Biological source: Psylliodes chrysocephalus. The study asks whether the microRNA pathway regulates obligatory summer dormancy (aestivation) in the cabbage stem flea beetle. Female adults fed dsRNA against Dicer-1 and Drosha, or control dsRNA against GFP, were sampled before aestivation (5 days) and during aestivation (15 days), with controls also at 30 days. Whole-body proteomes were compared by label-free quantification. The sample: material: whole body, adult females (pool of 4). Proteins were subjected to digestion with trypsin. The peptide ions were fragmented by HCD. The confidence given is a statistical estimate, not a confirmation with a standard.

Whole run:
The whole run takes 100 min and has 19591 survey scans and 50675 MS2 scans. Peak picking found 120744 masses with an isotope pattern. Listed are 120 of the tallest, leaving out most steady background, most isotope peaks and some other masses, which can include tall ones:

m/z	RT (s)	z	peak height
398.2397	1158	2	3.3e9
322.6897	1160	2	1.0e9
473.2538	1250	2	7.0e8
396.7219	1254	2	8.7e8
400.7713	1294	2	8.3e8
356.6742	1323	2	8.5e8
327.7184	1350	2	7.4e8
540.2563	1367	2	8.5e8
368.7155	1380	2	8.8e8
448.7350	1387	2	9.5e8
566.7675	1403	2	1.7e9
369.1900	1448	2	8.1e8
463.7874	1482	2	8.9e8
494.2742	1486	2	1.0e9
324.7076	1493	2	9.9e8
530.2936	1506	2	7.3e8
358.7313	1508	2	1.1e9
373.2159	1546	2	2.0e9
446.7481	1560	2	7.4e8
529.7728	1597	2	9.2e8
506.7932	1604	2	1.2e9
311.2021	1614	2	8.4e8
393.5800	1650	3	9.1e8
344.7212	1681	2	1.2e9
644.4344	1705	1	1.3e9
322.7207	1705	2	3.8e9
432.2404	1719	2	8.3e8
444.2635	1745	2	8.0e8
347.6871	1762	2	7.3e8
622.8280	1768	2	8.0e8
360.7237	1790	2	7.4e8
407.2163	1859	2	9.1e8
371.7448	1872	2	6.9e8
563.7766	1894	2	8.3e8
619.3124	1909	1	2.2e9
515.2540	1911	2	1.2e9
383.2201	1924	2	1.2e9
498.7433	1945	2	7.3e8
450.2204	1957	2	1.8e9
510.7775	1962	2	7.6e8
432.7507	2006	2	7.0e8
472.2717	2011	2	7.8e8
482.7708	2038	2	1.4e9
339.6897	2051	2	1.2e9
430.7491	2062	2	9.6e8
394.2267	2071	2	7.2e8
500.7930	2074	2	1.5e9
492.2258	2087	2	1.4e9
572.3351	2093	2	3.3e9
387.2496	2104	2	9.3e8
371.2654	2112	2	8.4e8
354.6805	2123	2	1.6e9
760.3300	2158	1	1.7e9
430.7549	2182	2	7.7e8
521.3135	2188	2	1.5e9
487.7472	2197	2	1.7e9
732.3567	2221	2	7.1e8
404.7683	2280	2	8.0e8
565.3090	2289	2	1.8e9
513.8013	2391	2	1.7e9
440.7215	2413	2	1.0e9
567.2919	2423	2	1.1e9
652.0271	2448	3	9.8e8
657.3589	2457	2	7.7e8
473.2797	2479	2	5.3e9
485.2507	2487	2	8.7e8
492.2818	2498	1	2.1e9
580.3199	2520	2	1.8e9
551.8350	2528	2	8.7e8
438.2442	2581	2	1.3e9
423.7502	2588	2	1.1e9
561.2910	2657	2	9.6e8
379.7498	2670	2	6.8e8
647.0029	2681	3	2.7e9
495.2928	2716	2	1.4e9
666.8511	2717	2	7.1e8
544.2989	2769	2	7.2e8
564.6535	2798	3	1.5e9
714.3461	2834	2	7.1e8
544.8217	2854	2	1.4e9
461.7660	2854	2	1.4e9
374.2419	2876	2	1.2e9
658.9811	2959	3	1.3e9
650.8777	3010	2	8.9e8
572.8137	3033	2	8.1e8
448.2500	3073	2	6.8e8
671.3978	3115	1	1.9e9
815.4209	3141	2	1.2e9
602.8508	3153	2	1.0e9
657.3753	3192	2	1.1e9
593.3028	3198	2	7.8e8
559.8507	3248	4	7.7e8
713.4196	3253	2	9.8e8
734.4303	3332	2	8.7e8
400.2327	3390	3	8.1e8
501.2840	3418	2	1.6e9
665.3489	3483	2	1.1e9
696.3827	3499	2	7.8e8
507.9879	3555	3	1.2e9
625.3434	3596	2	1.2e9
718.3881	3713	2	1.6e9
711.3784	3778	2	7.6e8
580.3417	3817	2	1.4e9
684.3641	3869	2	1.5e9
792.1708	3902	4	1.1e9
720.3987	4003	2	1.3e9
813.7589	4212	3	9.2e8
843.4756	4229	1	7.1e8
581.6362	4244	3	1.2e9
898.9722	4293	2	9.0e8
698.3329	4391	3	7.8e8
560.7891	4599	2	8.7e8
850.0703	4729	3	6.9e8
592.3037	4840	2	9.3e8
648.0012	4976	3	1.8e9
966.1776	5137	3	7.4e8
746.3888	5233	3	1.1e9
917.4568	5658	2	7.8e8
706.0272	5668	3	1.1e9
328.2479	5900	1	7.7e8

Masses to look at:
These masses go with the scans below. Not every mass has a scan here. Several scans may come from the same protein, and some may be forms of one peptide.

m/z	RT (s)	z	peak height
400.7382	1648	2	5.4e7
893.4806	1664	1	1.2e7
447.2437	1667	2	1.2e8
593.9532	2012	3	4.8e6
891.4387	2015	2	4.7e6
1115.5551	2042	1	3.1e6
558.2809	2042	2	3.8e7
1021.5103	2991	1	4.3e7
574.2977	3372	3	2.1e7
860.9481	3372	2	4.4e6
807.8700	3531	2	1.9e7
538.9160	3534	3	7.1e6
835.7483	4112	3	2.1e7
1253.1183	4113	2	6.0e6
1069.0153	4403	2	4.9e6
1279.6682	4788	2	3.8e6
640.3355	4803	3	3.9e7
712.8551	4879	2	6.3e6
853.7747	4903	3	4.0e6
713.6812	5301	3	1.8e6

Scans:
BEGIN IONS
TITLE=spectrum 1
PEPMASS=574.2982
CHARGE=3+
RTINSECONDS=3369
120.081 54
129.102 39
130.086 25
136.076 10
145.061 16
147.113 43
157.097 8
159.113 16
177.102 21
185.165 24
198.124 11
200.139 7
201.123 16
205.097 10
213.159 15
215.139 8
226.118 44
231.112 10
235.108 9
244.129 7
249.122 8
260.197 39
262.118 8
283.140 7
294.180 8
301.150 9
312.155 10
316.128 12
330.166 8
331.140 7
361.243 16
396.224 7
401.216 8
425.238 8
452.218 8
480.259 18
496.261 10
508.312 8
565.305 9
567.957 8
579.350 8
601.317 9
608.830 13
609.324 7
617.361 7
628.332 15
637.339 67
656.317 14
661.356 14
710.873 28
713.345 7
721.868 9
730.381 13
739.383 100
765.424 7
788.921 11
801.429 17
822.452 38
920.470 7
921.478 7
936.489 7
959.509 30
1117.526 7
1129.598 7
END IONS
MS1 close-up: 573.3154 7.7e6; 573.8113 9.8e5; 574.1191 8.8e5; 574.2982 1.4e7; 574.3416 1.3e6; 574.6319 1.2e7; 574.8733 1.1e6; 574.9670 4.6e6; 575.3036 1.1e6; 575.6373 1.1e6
Candidate peptides:
1. GSVGFGSGLHGWAFTLK [99%]
Protein: Tr-type G domain-containing protein (PSYICH_LOCUS7220, A0A9P0CXX5)
Ion assignments: y14^2 739.383, y12^2 637.339, immonium F 120.081, b3-18 226.118, y1 147.113, y2 260.197, y1-18 129.102, y7 822.452, y8 959.509, y13^2 710.873, y1-17 130.086, int. GF-28 177.102, y8^2 480.259, y3 361.243, b2 145.061, y12-18^2 628.332, y11^2 608.830, y14-18^2 730.381, y15^2 788.921, int. FT-18 231.112, int. GF 205.097, y10^2 565.305, b4 301.150, y5 579.350, int. TL 215.139, int. VG 157.097, int. FT 249.122, int. GFG 262.118, y4 508.312, y6 765.424, b3 244.129, b4-18 283.140

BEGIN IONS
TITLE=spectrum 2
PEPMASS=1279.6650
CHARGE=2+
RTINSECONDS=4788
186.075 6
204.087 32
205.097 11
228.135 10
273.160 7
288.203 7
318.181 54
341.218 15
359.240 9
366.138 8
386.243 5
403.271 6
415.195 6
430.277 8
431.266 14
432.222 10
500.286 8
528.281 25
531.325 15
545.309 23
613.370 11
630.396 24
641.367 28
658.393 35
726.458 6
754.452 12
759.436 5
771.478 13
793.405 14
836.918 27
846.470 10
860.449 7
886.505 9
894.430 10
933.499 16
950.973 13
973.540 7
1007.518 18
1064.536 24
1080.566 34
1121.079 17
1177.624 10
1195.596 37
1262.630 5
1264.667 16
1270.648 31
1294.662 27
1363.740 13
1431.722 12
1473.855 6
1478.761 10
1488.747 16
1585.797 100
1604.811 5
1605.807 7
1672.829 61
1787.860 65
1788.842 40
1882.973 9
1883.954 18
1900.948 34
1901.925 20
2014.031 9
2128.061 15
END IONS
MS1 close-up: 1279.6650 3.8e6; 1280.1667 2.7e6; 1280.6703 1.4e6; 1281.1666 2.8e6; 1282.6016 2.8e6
Candidate peptides:
1. GFLINLIDSPGHVDFSSEVTAALR [99%]
Protein: Tr-type G domain-containing protein (PSYICH_LOCUS7220, A0A9P0CXX5)
Ion assignments: y15 1585.797, y17 1787.860, y16 1672.829, b3 318.181, y11 1195.596, b6 658.393, y18 1900.948, y10 1080.566, precursor-18^2 1270.648, b6-17 641.367, y12 1294.662, y16^2 836.918, b5-17 528.281, y20^2 1064.536, y6 630.396, b5 545.309, y19^2 1007.518, y21^2 1121.079, y9 933.499, y14 1488.747, b12 1264.667, y5 531.325, int. LIN 341.218, y20 2128.061, b4 431.266, y15^2 793.405, y18^2 950.973, b7 771.478, b13 1363.740, y13 1431.722, b7-17 754.452, b2 205.097, y6-17 613.370, y22^2 1177.624, y17^2 894.430, y8 846.470, b14 1478.761, int. IN 228.135, b8 886.505, y19 2014.031, y3 359.240, y4 430.277, b9 973.540, y2 288.203, a4 403.271, y7 759.436

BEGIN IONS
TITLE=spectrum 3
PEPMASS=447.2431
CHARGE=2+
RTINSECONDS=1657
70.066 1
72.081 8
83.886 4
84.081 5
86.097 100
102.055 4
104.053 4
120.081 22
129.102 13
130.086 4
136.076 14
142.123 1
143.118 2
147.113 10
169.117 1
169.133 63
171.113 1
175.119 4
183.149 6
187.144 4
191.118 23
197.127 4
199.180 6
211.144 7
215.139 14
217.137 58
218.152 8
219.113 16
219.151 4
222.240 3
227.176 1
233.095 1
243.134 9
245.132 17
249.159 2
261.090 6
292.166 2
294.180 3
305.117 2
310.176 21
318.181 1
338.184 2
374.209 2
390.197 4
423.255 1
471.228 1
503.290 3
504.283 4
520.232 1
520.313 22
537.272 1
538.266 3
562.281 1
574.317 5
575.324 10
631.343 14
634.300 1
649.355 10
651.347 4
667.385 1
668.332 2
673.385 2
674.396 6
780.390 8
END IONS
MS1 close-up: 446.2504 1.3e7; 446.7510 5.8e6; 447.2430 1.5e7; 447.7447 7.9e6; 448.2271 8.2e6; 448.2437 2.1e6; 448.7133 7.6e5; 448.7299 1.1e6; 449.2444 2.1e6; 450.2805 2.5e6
Candidate peptides:
1. LMEPIYK [99%]
Protein: Tr-type G domain-containing protein (PSYICH_LOCUS7220, A0A9P0CXX5)
Ion assignments: immonium L/I 86.097, a2 217.137, y4 520.313, y2 310.176, b2 245.132, y5-18 631.343, immonium Y 136.076, y1-18 129.102, y1 147.113, y5 649.355, y6 780.390, int. PI 211.144, int. ME 261.090, int. PI-28 183.149, immonium K-17 84.081, y1-17 130.086, immonium E 102.055, immonium M 104.053, y4-17 503.290, int. PIY 374.209, y2-18 292.166, int. ME-28 233.095, immonium P 70.066, y3 423.255, b4 471.228

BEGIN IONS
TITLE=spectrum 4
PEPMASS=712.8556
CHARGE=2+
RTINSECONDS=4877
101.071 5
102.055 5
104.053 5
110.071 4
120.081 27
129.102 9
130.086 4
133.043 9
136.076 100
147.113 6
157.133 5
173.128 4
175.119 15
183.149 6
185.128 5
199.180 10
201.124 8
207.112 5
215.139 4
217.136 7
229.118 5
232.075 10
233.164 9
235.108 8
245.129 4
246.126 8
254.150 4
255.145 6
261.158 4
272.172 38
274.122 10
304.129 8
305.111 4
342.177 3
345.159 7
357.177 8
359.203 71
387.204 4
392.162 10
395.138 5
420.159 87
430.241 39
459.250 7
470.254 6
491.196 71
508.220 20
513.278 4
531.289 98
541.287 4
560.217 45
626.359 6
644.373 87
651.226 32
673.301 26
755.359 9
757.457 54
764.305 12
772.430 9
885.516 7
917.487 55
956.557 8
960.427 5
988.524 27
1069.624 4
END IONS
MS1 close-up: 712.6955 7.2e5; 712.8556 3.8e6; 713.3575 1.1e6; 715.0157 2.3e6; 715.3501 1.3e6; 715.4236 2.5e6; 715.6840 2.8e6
Candidate peptides:
1. C(+57.02)LYAC(+57.02)LLTASPR [99%]
Protein: Tr-type G domain-containing protein (PSYICH_LOCUS7220, A0A9P0CXX5)
Ion assignments: immonium Y 136.076, y5 531.289, y6 644.373, y3 359.203, y8 917.487, y7 757.457, y4 430.241, y2 272.172, y9 988.524, b4 508.220, y1 175.119, b2 274.122, int. AC(+57.02) 232.075, a1 133.043, a2 246.126, int. YA 235.108, int. TASP 357.177, int. AC(+57.02)L 345.159, y8^2 459.250, y2-17 255.145, y6-18 626.359, int. YAC(+57.02) 395.138, int. YA-28 207.112, y5-18 513.278, int. C(+57.02)LL 387.204, int. LT 215.139, y3-17 342.177

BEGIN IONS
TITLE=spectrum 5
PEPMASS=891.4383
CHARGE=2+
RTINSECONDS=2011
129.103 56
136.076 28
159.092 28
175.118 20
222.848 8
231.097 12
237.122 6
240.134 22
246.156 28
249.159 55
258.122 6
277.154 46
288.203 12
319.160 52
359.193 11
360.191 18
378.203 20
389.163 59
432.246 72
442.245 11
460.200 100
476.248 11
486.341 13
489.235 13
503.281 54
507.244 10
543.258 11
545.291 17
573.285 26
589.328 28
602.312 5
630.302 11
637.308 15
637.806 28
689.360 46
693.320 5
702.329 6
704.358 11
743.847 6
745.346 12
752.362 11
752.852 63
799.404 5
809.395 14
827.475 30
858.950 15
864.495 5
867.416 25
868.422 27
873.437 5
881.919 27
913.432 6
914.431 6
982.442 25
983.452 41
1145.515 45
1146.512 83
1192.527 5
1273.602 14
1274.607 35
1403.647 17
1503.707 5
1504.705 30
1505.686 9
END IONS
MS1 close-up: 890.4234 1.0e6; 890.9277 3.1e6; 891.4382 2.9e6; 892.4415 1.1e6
Candidate peptides:
1. YLTEKYDYDITEAR picked at isotope +2 [90%]
Protein: Tr-type G domain-containing protein (PSYICH_LOCUS7220, A0A9P0CXX5)
Ion assignments: y9 M+1 1146.512, a2 249.159, b2 277.154, y9 1145.515, y8 M+1 983.452, y10 M+1 1274.607, y12 M+1 1504.705, y10^2 M+1 637.806, y2 246.156, immonium Y 136.076, y5 589.328, y7 M+1 868.422, precursor-17^2 881.919, y7 867.416, y8 982.442, y1 175.118, b3 378.203, b3-18 360.191, y10^2 637.308, y10 1273.602, b4-18 489.235, y6 704.358, y4 476.248, int. TEK 359.193, y12^2 752.362, b4 507.244, y12-17^2 743.847, b7 M+1 914.431, b7 913.432, y12 1503.707, y11-17^2 693.320

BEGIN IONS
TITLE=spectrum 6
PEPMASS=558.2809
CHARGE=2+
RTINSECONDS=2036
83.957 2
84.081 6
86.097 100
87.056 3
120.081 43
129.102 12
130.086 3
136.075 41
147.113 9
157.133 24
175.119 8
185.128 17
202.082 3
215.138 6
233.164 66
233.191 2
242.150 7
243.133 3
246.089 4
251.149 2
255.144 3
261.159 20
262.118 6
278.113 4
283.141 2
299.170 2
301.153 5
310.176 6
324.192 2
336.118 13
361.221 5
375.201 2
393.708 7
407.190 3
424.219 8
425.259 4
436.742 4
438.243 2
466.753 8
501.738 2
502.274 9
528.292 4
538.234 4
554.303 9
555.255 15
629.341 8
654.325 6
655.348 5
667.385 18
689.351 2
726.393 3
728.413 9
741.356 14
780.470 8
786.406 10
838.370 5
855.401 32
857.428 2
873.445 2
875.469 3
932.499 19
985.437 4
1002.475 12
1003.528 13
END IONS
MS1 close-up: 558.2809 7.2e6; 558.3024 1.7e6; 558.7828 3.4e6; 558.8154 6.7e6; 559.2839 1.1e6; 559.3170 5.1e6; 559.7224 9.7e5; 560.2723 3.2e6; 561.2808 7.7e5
Candidate peptides:
1. IFNSVMNYK [99%]
Protein: Tr-type G domain-containing protein (PSYICH_LOCUS7220, A0A9P0CXX5)
Ion assignments: immonium L/I 86.097, a2 233.164, immonium F 120.081, immonium Y 136.075, y7 855.401, b2 261.159, y4 555.255, y6 741.356, y8 1002.475, y1-18 129.102, y1 147.113, y3 424.219, y5 654.325, immonium K-17 84.081, int. FN 262.118, y2 310.176, y7-17 838.370, y8-17 985.437, int. NY 278.113, y4-17 538.234, int. MN 246.089, y3-17 407.190, int. NS 202.082, y1-17 130.086, immonium N 87.056, b3 375.201, y8^2 501.738

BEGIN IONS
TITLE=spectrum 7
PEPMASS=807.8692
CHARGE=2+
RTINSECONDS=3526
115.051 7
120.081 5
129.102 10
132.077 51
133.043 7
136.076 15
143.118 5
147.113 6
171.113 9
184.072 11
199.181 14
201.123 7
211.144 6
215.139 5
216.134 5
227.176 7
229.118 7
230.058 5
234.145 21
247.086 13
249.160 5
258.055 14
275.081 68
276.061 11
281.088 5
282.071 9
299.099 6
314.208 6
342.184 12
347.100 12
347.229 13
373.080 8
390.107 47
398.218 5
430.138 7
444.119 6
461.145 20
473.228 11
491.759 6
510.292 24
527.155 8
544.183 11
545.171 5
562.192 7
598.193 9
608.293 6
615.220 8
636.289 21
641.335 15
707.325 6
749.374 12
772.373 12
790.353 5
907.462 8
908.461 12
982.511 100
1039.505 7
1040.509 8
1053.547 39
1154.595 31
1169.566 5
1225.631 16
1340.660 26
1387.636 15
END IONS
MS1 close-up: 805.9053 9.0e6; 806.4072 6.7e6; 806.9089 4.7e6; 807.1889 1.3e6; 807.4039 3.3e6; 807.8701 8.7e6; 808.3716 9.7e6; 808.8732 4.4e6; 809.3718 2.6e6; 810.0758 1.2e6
Candidate peptides:
1. NC(+57.02)DATAPLMMYISK [99%]
Protein: Tr-type G domain-containing protein (PSYICH_LOCUS7220, A0A9P0CXX5)
Ion assignments: y8 982.511, b2 275.081, b3 390.107, y9 1053.547, y10 1154.595, y12 1340.660, y4 510.292, y2 234.145, int. PLMMY 636.289, b4 461.145, y11 1225.631, immonium Y 136.076, y5 641.335, b2-17 258.055, a2 247.086, y3 347.229, int. PLM 342.184, int. PLMMYI 749.374, int. C(+57.02)DA 347.100, y6 772.373, b5-18 544.183, int. PLMM 473.228, y1-18 129.102, b3-17 373.080, b6-18 615.220, immonium C(cam) 133.043, int. IS 201.123, b5 562.192, b4-17 444.119, y8^2 491.759, int. PL 211.144, y1 147.113, b5-17 545.171, y2-18 216.134

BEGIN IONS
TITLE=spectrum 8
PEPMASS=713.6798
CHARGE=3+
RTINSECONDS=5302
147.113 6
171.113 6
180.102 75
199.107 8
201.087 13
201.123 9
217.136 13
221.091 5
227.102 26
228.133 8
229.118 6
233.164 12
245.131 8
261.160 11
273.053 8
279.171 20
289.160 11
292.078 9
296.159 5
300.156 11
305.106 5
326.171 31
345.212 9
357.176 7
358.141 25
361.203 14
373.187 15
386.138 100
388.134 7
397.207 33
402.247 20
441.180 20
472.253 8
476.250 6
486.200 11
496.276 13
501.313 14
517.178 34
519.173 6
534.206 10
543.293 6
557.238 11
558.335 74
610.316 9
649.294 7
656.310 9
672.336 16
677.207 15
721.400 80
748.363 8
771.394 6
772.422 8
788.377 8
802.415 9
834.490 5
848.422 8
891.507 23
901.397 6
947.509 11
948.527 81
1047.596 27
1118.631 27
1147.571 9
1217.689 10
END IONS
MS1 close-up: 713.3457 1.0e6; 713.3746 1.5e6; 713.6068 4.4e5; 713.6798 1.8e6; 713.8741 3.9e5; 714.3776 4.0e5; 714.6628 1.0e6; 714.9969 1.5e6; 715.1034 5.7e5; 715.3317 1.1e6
Candidate peptides:
1. C(+57.02)EIMC(+57.02)PEVAVGGIYGVLNR picked at isotope +2 [99%]
Protein: Tr-type G domain-containing protein (PSYICH_LOCUS7220, A0A9P0CXX5)
Ion assignments: y9 948.527, y6 721.400, y5 558.335, int. PEVA 397.207, int. PEV 326.171, y10 1047.596, y11 1118.631, y8 891.507, y3 402.247, y6^2 361.203, y4 501.313, int. PEVAV 496.276, int. C(+57.02)PEV 486.200, y2 289.160, int. EVA 300.156, b4 534.206, y15^2 802.415, int. AVG 228.133, y7 834.490

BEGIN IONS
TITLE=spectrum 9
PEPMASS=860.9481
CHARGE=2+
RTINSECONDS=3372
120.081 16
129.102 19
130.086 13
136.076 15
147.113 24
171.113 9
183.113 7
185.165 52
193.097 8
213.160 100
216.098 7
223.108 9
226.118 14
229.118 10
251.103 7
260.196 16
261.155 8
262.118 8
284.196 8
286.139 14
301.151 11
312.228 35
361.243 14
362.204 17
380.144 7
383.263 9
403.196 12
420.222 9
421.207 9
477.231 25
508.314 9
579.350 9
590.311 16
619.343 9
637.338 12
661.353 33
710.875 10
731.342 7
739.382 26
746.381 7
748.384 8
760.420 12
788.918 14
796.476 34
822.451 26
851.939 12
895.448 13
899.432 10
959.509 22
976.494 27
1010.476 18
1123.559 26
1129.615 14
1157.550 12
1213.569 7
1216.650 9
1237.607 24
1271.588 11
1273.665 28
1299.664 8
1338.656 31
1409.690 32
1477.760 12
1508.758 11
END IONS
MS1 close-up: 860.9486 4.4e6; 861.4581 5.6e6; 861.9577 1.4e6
The same neutral mass as scan 1, at another charge and at about the same time. Shared peaks include scan 1's y4, y5, y7, y8, y12^2, y13^2, y14^2 and y15^2.
Candidate peptides:
1. GSVGFGSGLHGWAFTLK [99%]
Protein: Tr-type G domain-containing protein (PSYICH_LOCUS7220, A0A9P0CXX5)
Ion assignments: y12 1273.665, y14^2 739.382, y7 822.451, y1 147.113, y8 959.509, y1-18 129.102, immonium F 120.081, y2 260.196, y3 361.243, b3-18 226.118, y15^2 788.918, y10 1129.615, y1-17 130.086, precursor-18^2 851.939, y14 1477.760, y12^2 637.338, b4 301.151, b10 899.432, y13^2 710.875, y5 579.350, y11 1216.650, y4 508.314, int. GFG 262.118, b13 1213.569, b15^2 731.342

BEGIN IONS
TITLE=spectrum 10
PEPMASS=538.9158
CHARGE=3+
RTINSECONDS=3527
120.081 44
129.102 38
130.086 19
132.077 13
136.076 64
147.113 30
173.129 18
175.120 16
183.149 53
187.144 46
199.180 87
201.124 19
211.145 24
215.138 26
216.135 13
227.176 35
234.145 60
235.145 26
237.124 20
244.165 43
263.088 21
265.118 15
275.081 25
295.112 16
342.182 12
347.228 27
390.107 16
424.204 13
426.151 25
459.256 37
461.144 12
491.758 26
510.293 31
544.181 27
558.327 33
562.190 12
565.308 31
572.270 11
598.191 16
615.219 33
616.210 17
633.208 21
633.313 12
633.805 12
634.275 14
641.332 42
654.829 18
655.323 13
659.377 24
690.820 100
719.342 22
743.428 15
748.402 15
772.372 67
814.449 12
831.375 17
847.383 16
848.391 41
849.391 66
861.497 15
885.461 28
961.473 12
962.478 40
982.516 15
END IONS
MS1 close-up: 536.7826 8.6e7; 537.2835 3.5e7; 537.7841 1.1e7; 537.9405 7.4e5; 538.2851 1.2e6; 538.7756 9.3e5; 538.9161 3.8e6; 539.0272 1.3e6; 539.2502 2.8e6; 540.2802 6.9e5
The same neutral mass as scan 7, in a different charge state and at about the same time. Shared peaks include scan 7's y1, y2, y3, y4, y5, y6, y8 and y8^2.
Candidate peptides:
1. NC(+57.02)DATAPLMMYISK [99%]
Protein: Tr-type G domain-containing protein (PSYICH_LOCUS7220, A0A9P0CXX5)
Ion assignments: y6 772.372, immonium Y 136.076, y2 234.145, y5 641.332, y1-18 129.102, b6-18 615.219, y4 510.293, y1 147.113, y7 885.461, b5-18 544.181, y3 347.228, y8^2 491.758, int. MMY 426.151, b2 275.081, y1-17 130.086, b3 390.107, y8 982.516, y2-18 216.135, int. PLM 342.182, b5 562.190, b4 461.144

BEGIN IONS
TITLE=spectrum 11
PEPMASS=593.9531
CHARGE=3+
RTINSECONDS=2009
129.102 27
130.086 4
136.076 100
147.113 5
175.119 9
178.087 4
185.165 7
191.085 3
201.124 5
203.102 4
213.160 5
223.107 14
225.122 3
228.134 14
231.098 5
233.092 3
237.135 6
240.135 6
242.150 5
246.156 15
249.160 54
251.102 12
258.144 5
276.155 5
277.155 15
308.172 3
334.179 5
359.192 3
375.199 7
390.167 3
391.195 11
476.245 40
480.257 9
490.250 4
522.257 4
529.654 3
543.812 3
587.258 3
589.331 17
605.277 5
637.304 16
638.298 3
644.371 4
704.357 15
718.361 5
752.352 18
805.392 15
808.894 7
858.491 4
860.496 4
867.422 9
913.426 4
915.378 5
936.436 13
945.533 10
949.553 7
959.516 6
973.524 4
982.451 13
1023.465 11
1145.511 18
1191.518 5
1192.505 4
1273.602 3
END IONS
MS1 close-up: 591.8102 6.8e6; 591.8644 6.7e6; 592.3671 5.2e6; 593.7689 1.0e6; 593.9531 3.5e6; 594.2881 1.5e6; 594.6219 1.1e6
Candidate peptides:
1. YLTEKYDYDITEAR [99%]
Protein: Tr-type G domain-containing protein (PSYICH_LOCUS7220, A0A9P0CXX5)
Ion assignments: immonium Y 136.076, a2 249.160, y4 476.245, y9 1145.511, y12^2 752.352, y5 589.331, y10^2 637.304, y2 246.156, y6 704.357, b2 277.155, y8 982.451, b6-17^2 391.195, y1 175.119, y7 867.422, y3 375.199, y13^2 808.894, int. EK-18 240.135, b9 1191.518, int. TE 231.098, int. EK 258.144, int. TEKY 522.257, int. TE-28 203.102, b7 913.426, b9-18^2 587.258, int. TEK 359.192, y10 1273.602
Further peaks fit a co-eluting peptide: YSMSLDVDEK (2+), giving y1 147.113, b2 251.102, y2 276.155, y4 490.250, y5 605.277, y6 718.361, y7 805.392, y8 936.436, y9 1023.465

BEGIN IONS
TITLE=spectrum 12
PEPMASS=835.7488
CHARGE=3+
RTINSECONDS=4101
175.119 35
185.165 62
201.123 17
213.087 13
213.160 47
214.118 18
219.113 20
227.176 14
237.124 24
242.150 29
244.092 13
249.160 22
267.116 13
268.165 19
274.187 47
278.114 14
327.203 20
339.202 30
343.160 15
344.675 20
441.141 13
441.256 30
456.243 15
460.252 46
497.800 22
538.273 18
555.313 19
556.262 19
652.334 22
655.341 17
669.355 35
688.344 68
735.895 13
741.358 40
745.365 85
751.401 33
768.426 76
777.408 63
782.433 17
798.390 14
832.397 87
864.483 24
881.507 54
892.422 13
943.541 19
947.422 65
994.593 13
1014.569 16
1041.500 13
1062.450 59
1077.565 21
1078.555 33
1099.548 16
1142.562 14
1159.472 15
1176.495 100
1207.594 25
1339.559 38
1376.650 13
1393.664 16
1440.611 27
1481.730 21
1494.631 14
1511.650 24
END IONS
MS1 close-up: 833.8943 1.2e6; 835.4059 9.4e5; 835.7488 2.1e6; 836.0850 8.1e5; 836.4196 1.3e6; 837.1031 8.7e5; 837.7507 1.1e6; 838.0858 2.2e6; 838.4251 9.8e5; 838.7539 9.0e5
Candidate peptides:
1. IVENVNVIIATYNDDSGPMGEVR [99%]
Protein: Tr-type G domain-containing protein (PSYICH_LOCUS7220, A0A9P0CXX5)
Ion assignments: y11 1176.495, y8 832.397, y7 745.365, b7 768.426, y6 688.344, y9 947.422, a2 185.165, y10 1062.450, b8 881.507, y2 274.187, b2 213.160, y4 460.252, y12 1339.559, y1 175.119, b6 669.355, b7-17 751.401, y13 1440.611, b8-17 864.483, y14 1511.650, b6-17 652.334, int. NVI 327.203, y6^2 344.675, b5 555.313, int. NV 214.118, int. VEN 343.160, b4 456.243, y11-17 1159.472, int. YN 278.114, int. II 227.176, b9 994.593, int. EN 244.092

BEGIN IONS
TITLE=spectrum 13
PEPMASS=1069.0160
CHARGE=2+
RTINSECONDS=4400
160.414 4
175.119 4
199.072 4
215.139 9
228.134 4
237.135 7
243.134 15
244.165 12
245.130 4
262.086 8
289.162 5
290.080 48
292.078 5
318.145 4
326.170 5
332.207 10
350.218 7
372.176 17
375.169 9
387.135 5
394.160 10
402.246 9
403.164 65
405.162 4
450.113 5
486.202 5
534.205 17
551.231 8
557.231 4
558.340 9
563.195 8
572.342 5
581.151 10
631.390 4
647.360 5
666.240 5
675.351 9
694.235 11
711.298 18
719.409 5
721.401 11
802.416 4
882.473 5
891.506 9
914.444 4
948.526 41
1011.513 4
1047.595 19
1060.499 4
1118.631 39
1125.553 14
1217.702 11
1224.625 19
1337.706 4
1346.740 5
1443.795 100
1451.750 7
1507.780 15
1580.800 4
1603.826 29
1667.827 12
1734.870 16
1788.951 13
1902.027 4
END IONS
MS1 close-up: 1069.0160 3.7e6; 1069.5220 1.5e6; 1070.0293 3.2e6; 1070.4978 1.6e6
Candidate peptides:
1. C(+57.02)EIMC(+57.02)PEVAVGGIYGVLNR [99%]
Protein: Tr-type G domain-containing protein (PSYICH_LOCUS7220, A0A9P0CXX5)
Ion assignments: y14 1443.795, b3 403.164, b2 290.080, y9 948.526, y11 1118.631, y15 1603.826, y10 1047.595, b4 534.205, y16 1734.870, int. EI 243.134, y12 1217.702, y6 721.401, b5 694.235, a3 375.169, y3 402.246, y8 891.506, int. EI-28 215.139, y5 558.340, a2 262.086, int. C(+57.02)PE 387.135, int. PEV 326.170, int. MC(+57.02) 292.078, int. C(+57.02)PEV 486.202, a5 666.240, y2 289.162, y13 1346.740, y1 175.119, y15^2 802.416, int. IMC(+57.02) 405.162, int. LN 228.134, int. IM 245.130, precursor-17^2 1060.499

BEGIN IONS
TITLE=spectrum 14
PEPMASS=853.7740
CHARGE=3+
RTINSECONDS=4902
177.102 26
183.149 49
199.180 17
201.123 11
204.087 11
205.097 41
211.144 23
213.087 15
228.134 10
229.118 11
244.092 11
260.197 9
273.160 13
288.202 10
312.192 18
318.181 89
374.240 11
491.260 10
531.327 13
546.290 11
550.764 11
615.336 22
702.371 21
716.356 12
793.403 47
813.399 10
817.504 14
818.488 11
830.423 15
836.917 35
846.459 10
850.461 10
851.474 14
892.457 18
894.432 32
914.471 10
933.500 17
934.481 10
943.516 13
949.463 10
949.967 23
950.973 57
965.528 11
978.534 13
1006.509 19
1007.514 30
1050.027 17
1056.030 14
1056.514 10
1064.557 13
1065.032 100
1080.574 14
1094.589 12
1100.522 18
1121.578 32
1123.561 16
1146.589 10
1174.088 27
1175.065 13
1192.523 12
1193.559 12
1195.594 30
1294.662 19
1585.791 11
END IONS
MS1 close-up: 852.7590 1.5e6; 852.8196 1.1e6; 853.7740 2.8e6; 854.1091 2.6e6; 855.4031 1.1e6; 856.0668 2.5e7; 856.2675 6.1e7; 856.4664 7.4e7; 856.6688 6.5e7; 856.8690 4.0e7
Relative to scan 2, this peptide measures about 0.98 Da heavier. Recurring here: scan 2's y11, y12, y15, y15^2, y16^2, y17^2, y18^2 and y19^2. Shifted by that mass, divided by the ion's charge: that scan's b5 to 546.290, y20^2 to 1065.032, y21^2 to 1121.578.
Candidate peptides:
1. GFLIN(+0.98)LIDSPGHVDFSSEVTAALR [99%]
Protein: Tr-type G domain-containing protein (PSYICH_LOCUS7220, A0A9P0CXX5)
Ion assignments: y20^2 1065.032, b3 318.181, y18^2 950.973, y15^2 793.403, b2 205.097, y16^2 836.917, y17^2 894.432, y21^2 1121.578, y19^2 1007.514, y11 1195.594, a2 177.102, y12 1294.662, y9 933.500, y20-18^2 1056.030, y10 1080.574, y5 531.327, y13^2 716.356, y15 1585.791, int. VT 201.123, int. FLI 374.240, b5 546.290, int. IN(+0.98) 229.118, b20-18^2 1056.514, y2 288.202, y8 846.459

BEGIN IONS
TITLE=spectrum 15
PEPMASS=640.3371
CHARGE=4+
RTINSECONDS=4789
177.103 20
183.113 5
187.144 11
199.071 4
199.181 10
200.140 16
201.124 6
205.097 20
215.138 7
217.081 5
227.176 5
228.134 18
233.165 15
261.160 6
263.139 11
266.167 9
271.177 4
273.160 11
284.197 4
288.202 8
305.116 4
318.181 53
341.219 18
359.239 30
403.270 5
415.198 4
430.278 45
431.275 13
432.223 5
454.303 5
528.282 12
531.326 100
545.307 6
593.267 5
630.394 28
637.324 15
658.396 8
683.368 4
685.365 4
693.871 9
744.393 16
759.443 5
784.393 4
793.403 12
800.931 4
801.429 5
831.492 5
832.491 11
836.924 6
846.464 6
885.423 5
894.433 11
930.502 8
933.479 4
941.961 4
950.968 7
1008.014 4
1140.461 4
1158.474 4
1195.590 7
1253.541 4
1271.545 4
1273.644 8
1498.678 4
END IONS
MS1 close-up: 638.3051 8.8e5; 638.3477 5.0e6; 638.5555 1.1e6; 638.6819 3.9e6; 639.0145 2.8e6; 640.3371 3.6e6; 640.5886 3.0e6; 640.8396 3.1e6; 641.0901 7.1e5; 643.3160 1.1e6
The same neutral mass as scan 2, at another charge and at about the same time. Recurring here: that scan's y6, y7, y8, y11, y15^2, y16^2, y17^2 and y18^2.
Candidate peptides:
1. GFLINLIDSPGHVDFSSEVTAALR [98%]
Protein: Tr-type G domain-containing protein (PSYICH_LOCUS7220, A0A9P0CXX5)
Ion assignments: y5 531.326, b3 318.181, y4 430.278, y3 359.239, y6 630.394, b2 205.097, a2 177.103, int. LIN 341.219, int. IN 228.134, int. IN-28 200.140, int. FL-28 233.165, b5-17 528.282, y15^2 793.403, y17^2 894.433, int. LI-28 199.181, y5^2 266.167, y2 288.202, b6 658.396, y11 1195.590, y18^2 950.968, y16^2 836.924, int. VT 201.124, y8 846.464, b5 545.307, int. FL 261.160, int. SE 217.081, y7 759.443, int. LINL 454.303, int. LI 227.176, y17-18^2 885.423, int. VT-18 183.113, int. SE-18 199.071, y15-18^2 784.393, y18-18^2 941.961, y2-17 271.177

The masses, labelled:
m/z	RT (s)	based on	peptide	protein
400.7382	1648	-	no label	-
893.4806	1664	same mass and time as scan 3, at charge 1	LMEPIYK	Tr-type G domain-containing protein (A0A9P0CXX5)
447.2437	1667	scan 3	LMEPIYK	Tr-type G domain-containing protein (A0A9P0CXX5)
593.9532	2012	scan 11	YLTEKYDYDITEAR	Tr-type G domain-containing protein (A0A9P0CXX5)
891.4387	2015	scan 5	YLTEKYDYDITEAR picked at isotope +2	Tr-type G domain-containing protein (A0A9P0CXX5)
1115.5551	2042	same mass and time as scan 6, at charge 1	IFNSVMNYK	Tr-type G domain-containing protein (A0A9P0CXX5)
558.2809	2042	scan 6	IFNSVMNYK	Tr-type G domain-containing protein (A0A9P0CXX5)
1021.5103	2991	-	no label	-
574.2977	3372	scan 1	GSVGFGSGLHGWAFTLK	Tr-type G domain-containing protein (A0A9P0CXX5)
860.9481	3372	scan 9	GSVGFGSGLHGWAFTLK	Tr-type G domain-containing protein (A0A9P0CXX5)
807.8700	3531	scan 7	NC(+57.02)DATAPLMMYISK	Tr-type G domain-containing protein (A0A9P0CXX5)
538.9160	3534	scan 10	NC(+57.02)DATAPLMMYISK	Tr-type G domain-containing protein (A0A9P0CXX5)
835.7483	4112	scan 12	IVENVNVIIATYNDDSGPMGEVR	Tr-type G domain-containing protein (A0A9P0CXX5)
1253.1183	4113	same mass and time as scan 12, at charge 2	IVENVNVIIATYNDDSGPMGEVR	Tr-type G domain-containing protein (A0A9P0CXX5)
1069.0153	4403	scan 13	C(+57.02)EIMC(+57.02)PEVAVGGIYGVLNR	Tr-type G domain-containing protein (A0A9P0CXX5)
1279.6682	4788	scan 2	GFLINLIDSPGHVDFSSEVTAALR	Tr-type G domain-containing protein (A0A9P0CXX5)
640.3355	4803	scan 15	GFLINLIDSPGHVDFSSEVTAALR	Tr-type G domain-containing protein (A0A9P0CXX5)
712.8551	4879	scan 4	C(+57.02)LYAC(+57.02)LLTASPR	Tr-type G domain-containing protein (A0A9P0CXX5)
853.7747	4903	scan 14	GFLIN(+0.98)LIDSPGHVDFSSEVTAALR	Tr-type G domain-containing protein (A0A9P0CXX5)
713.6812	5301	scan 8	C(+57.02)EIMC(+57.02)PEVAVGGIYGVLNR picked at isotope +2	Tr-type G domain-containing protein (A0A9P0CXX5)

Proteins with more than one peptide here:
- Scans 1, 2, 3, 4, 5, 6, 7, 8, 9, 10, 11, 12, 13, 14 and 15: 9 peptides of Tr-type G domain-containing protein (PSYICH_LOCUS7220, A0A9P0CXX5). These scans cover residues 101-124, 185-207, 213-229, 286-294, 373-386, 620-633 and 714-751 of its 844 residues.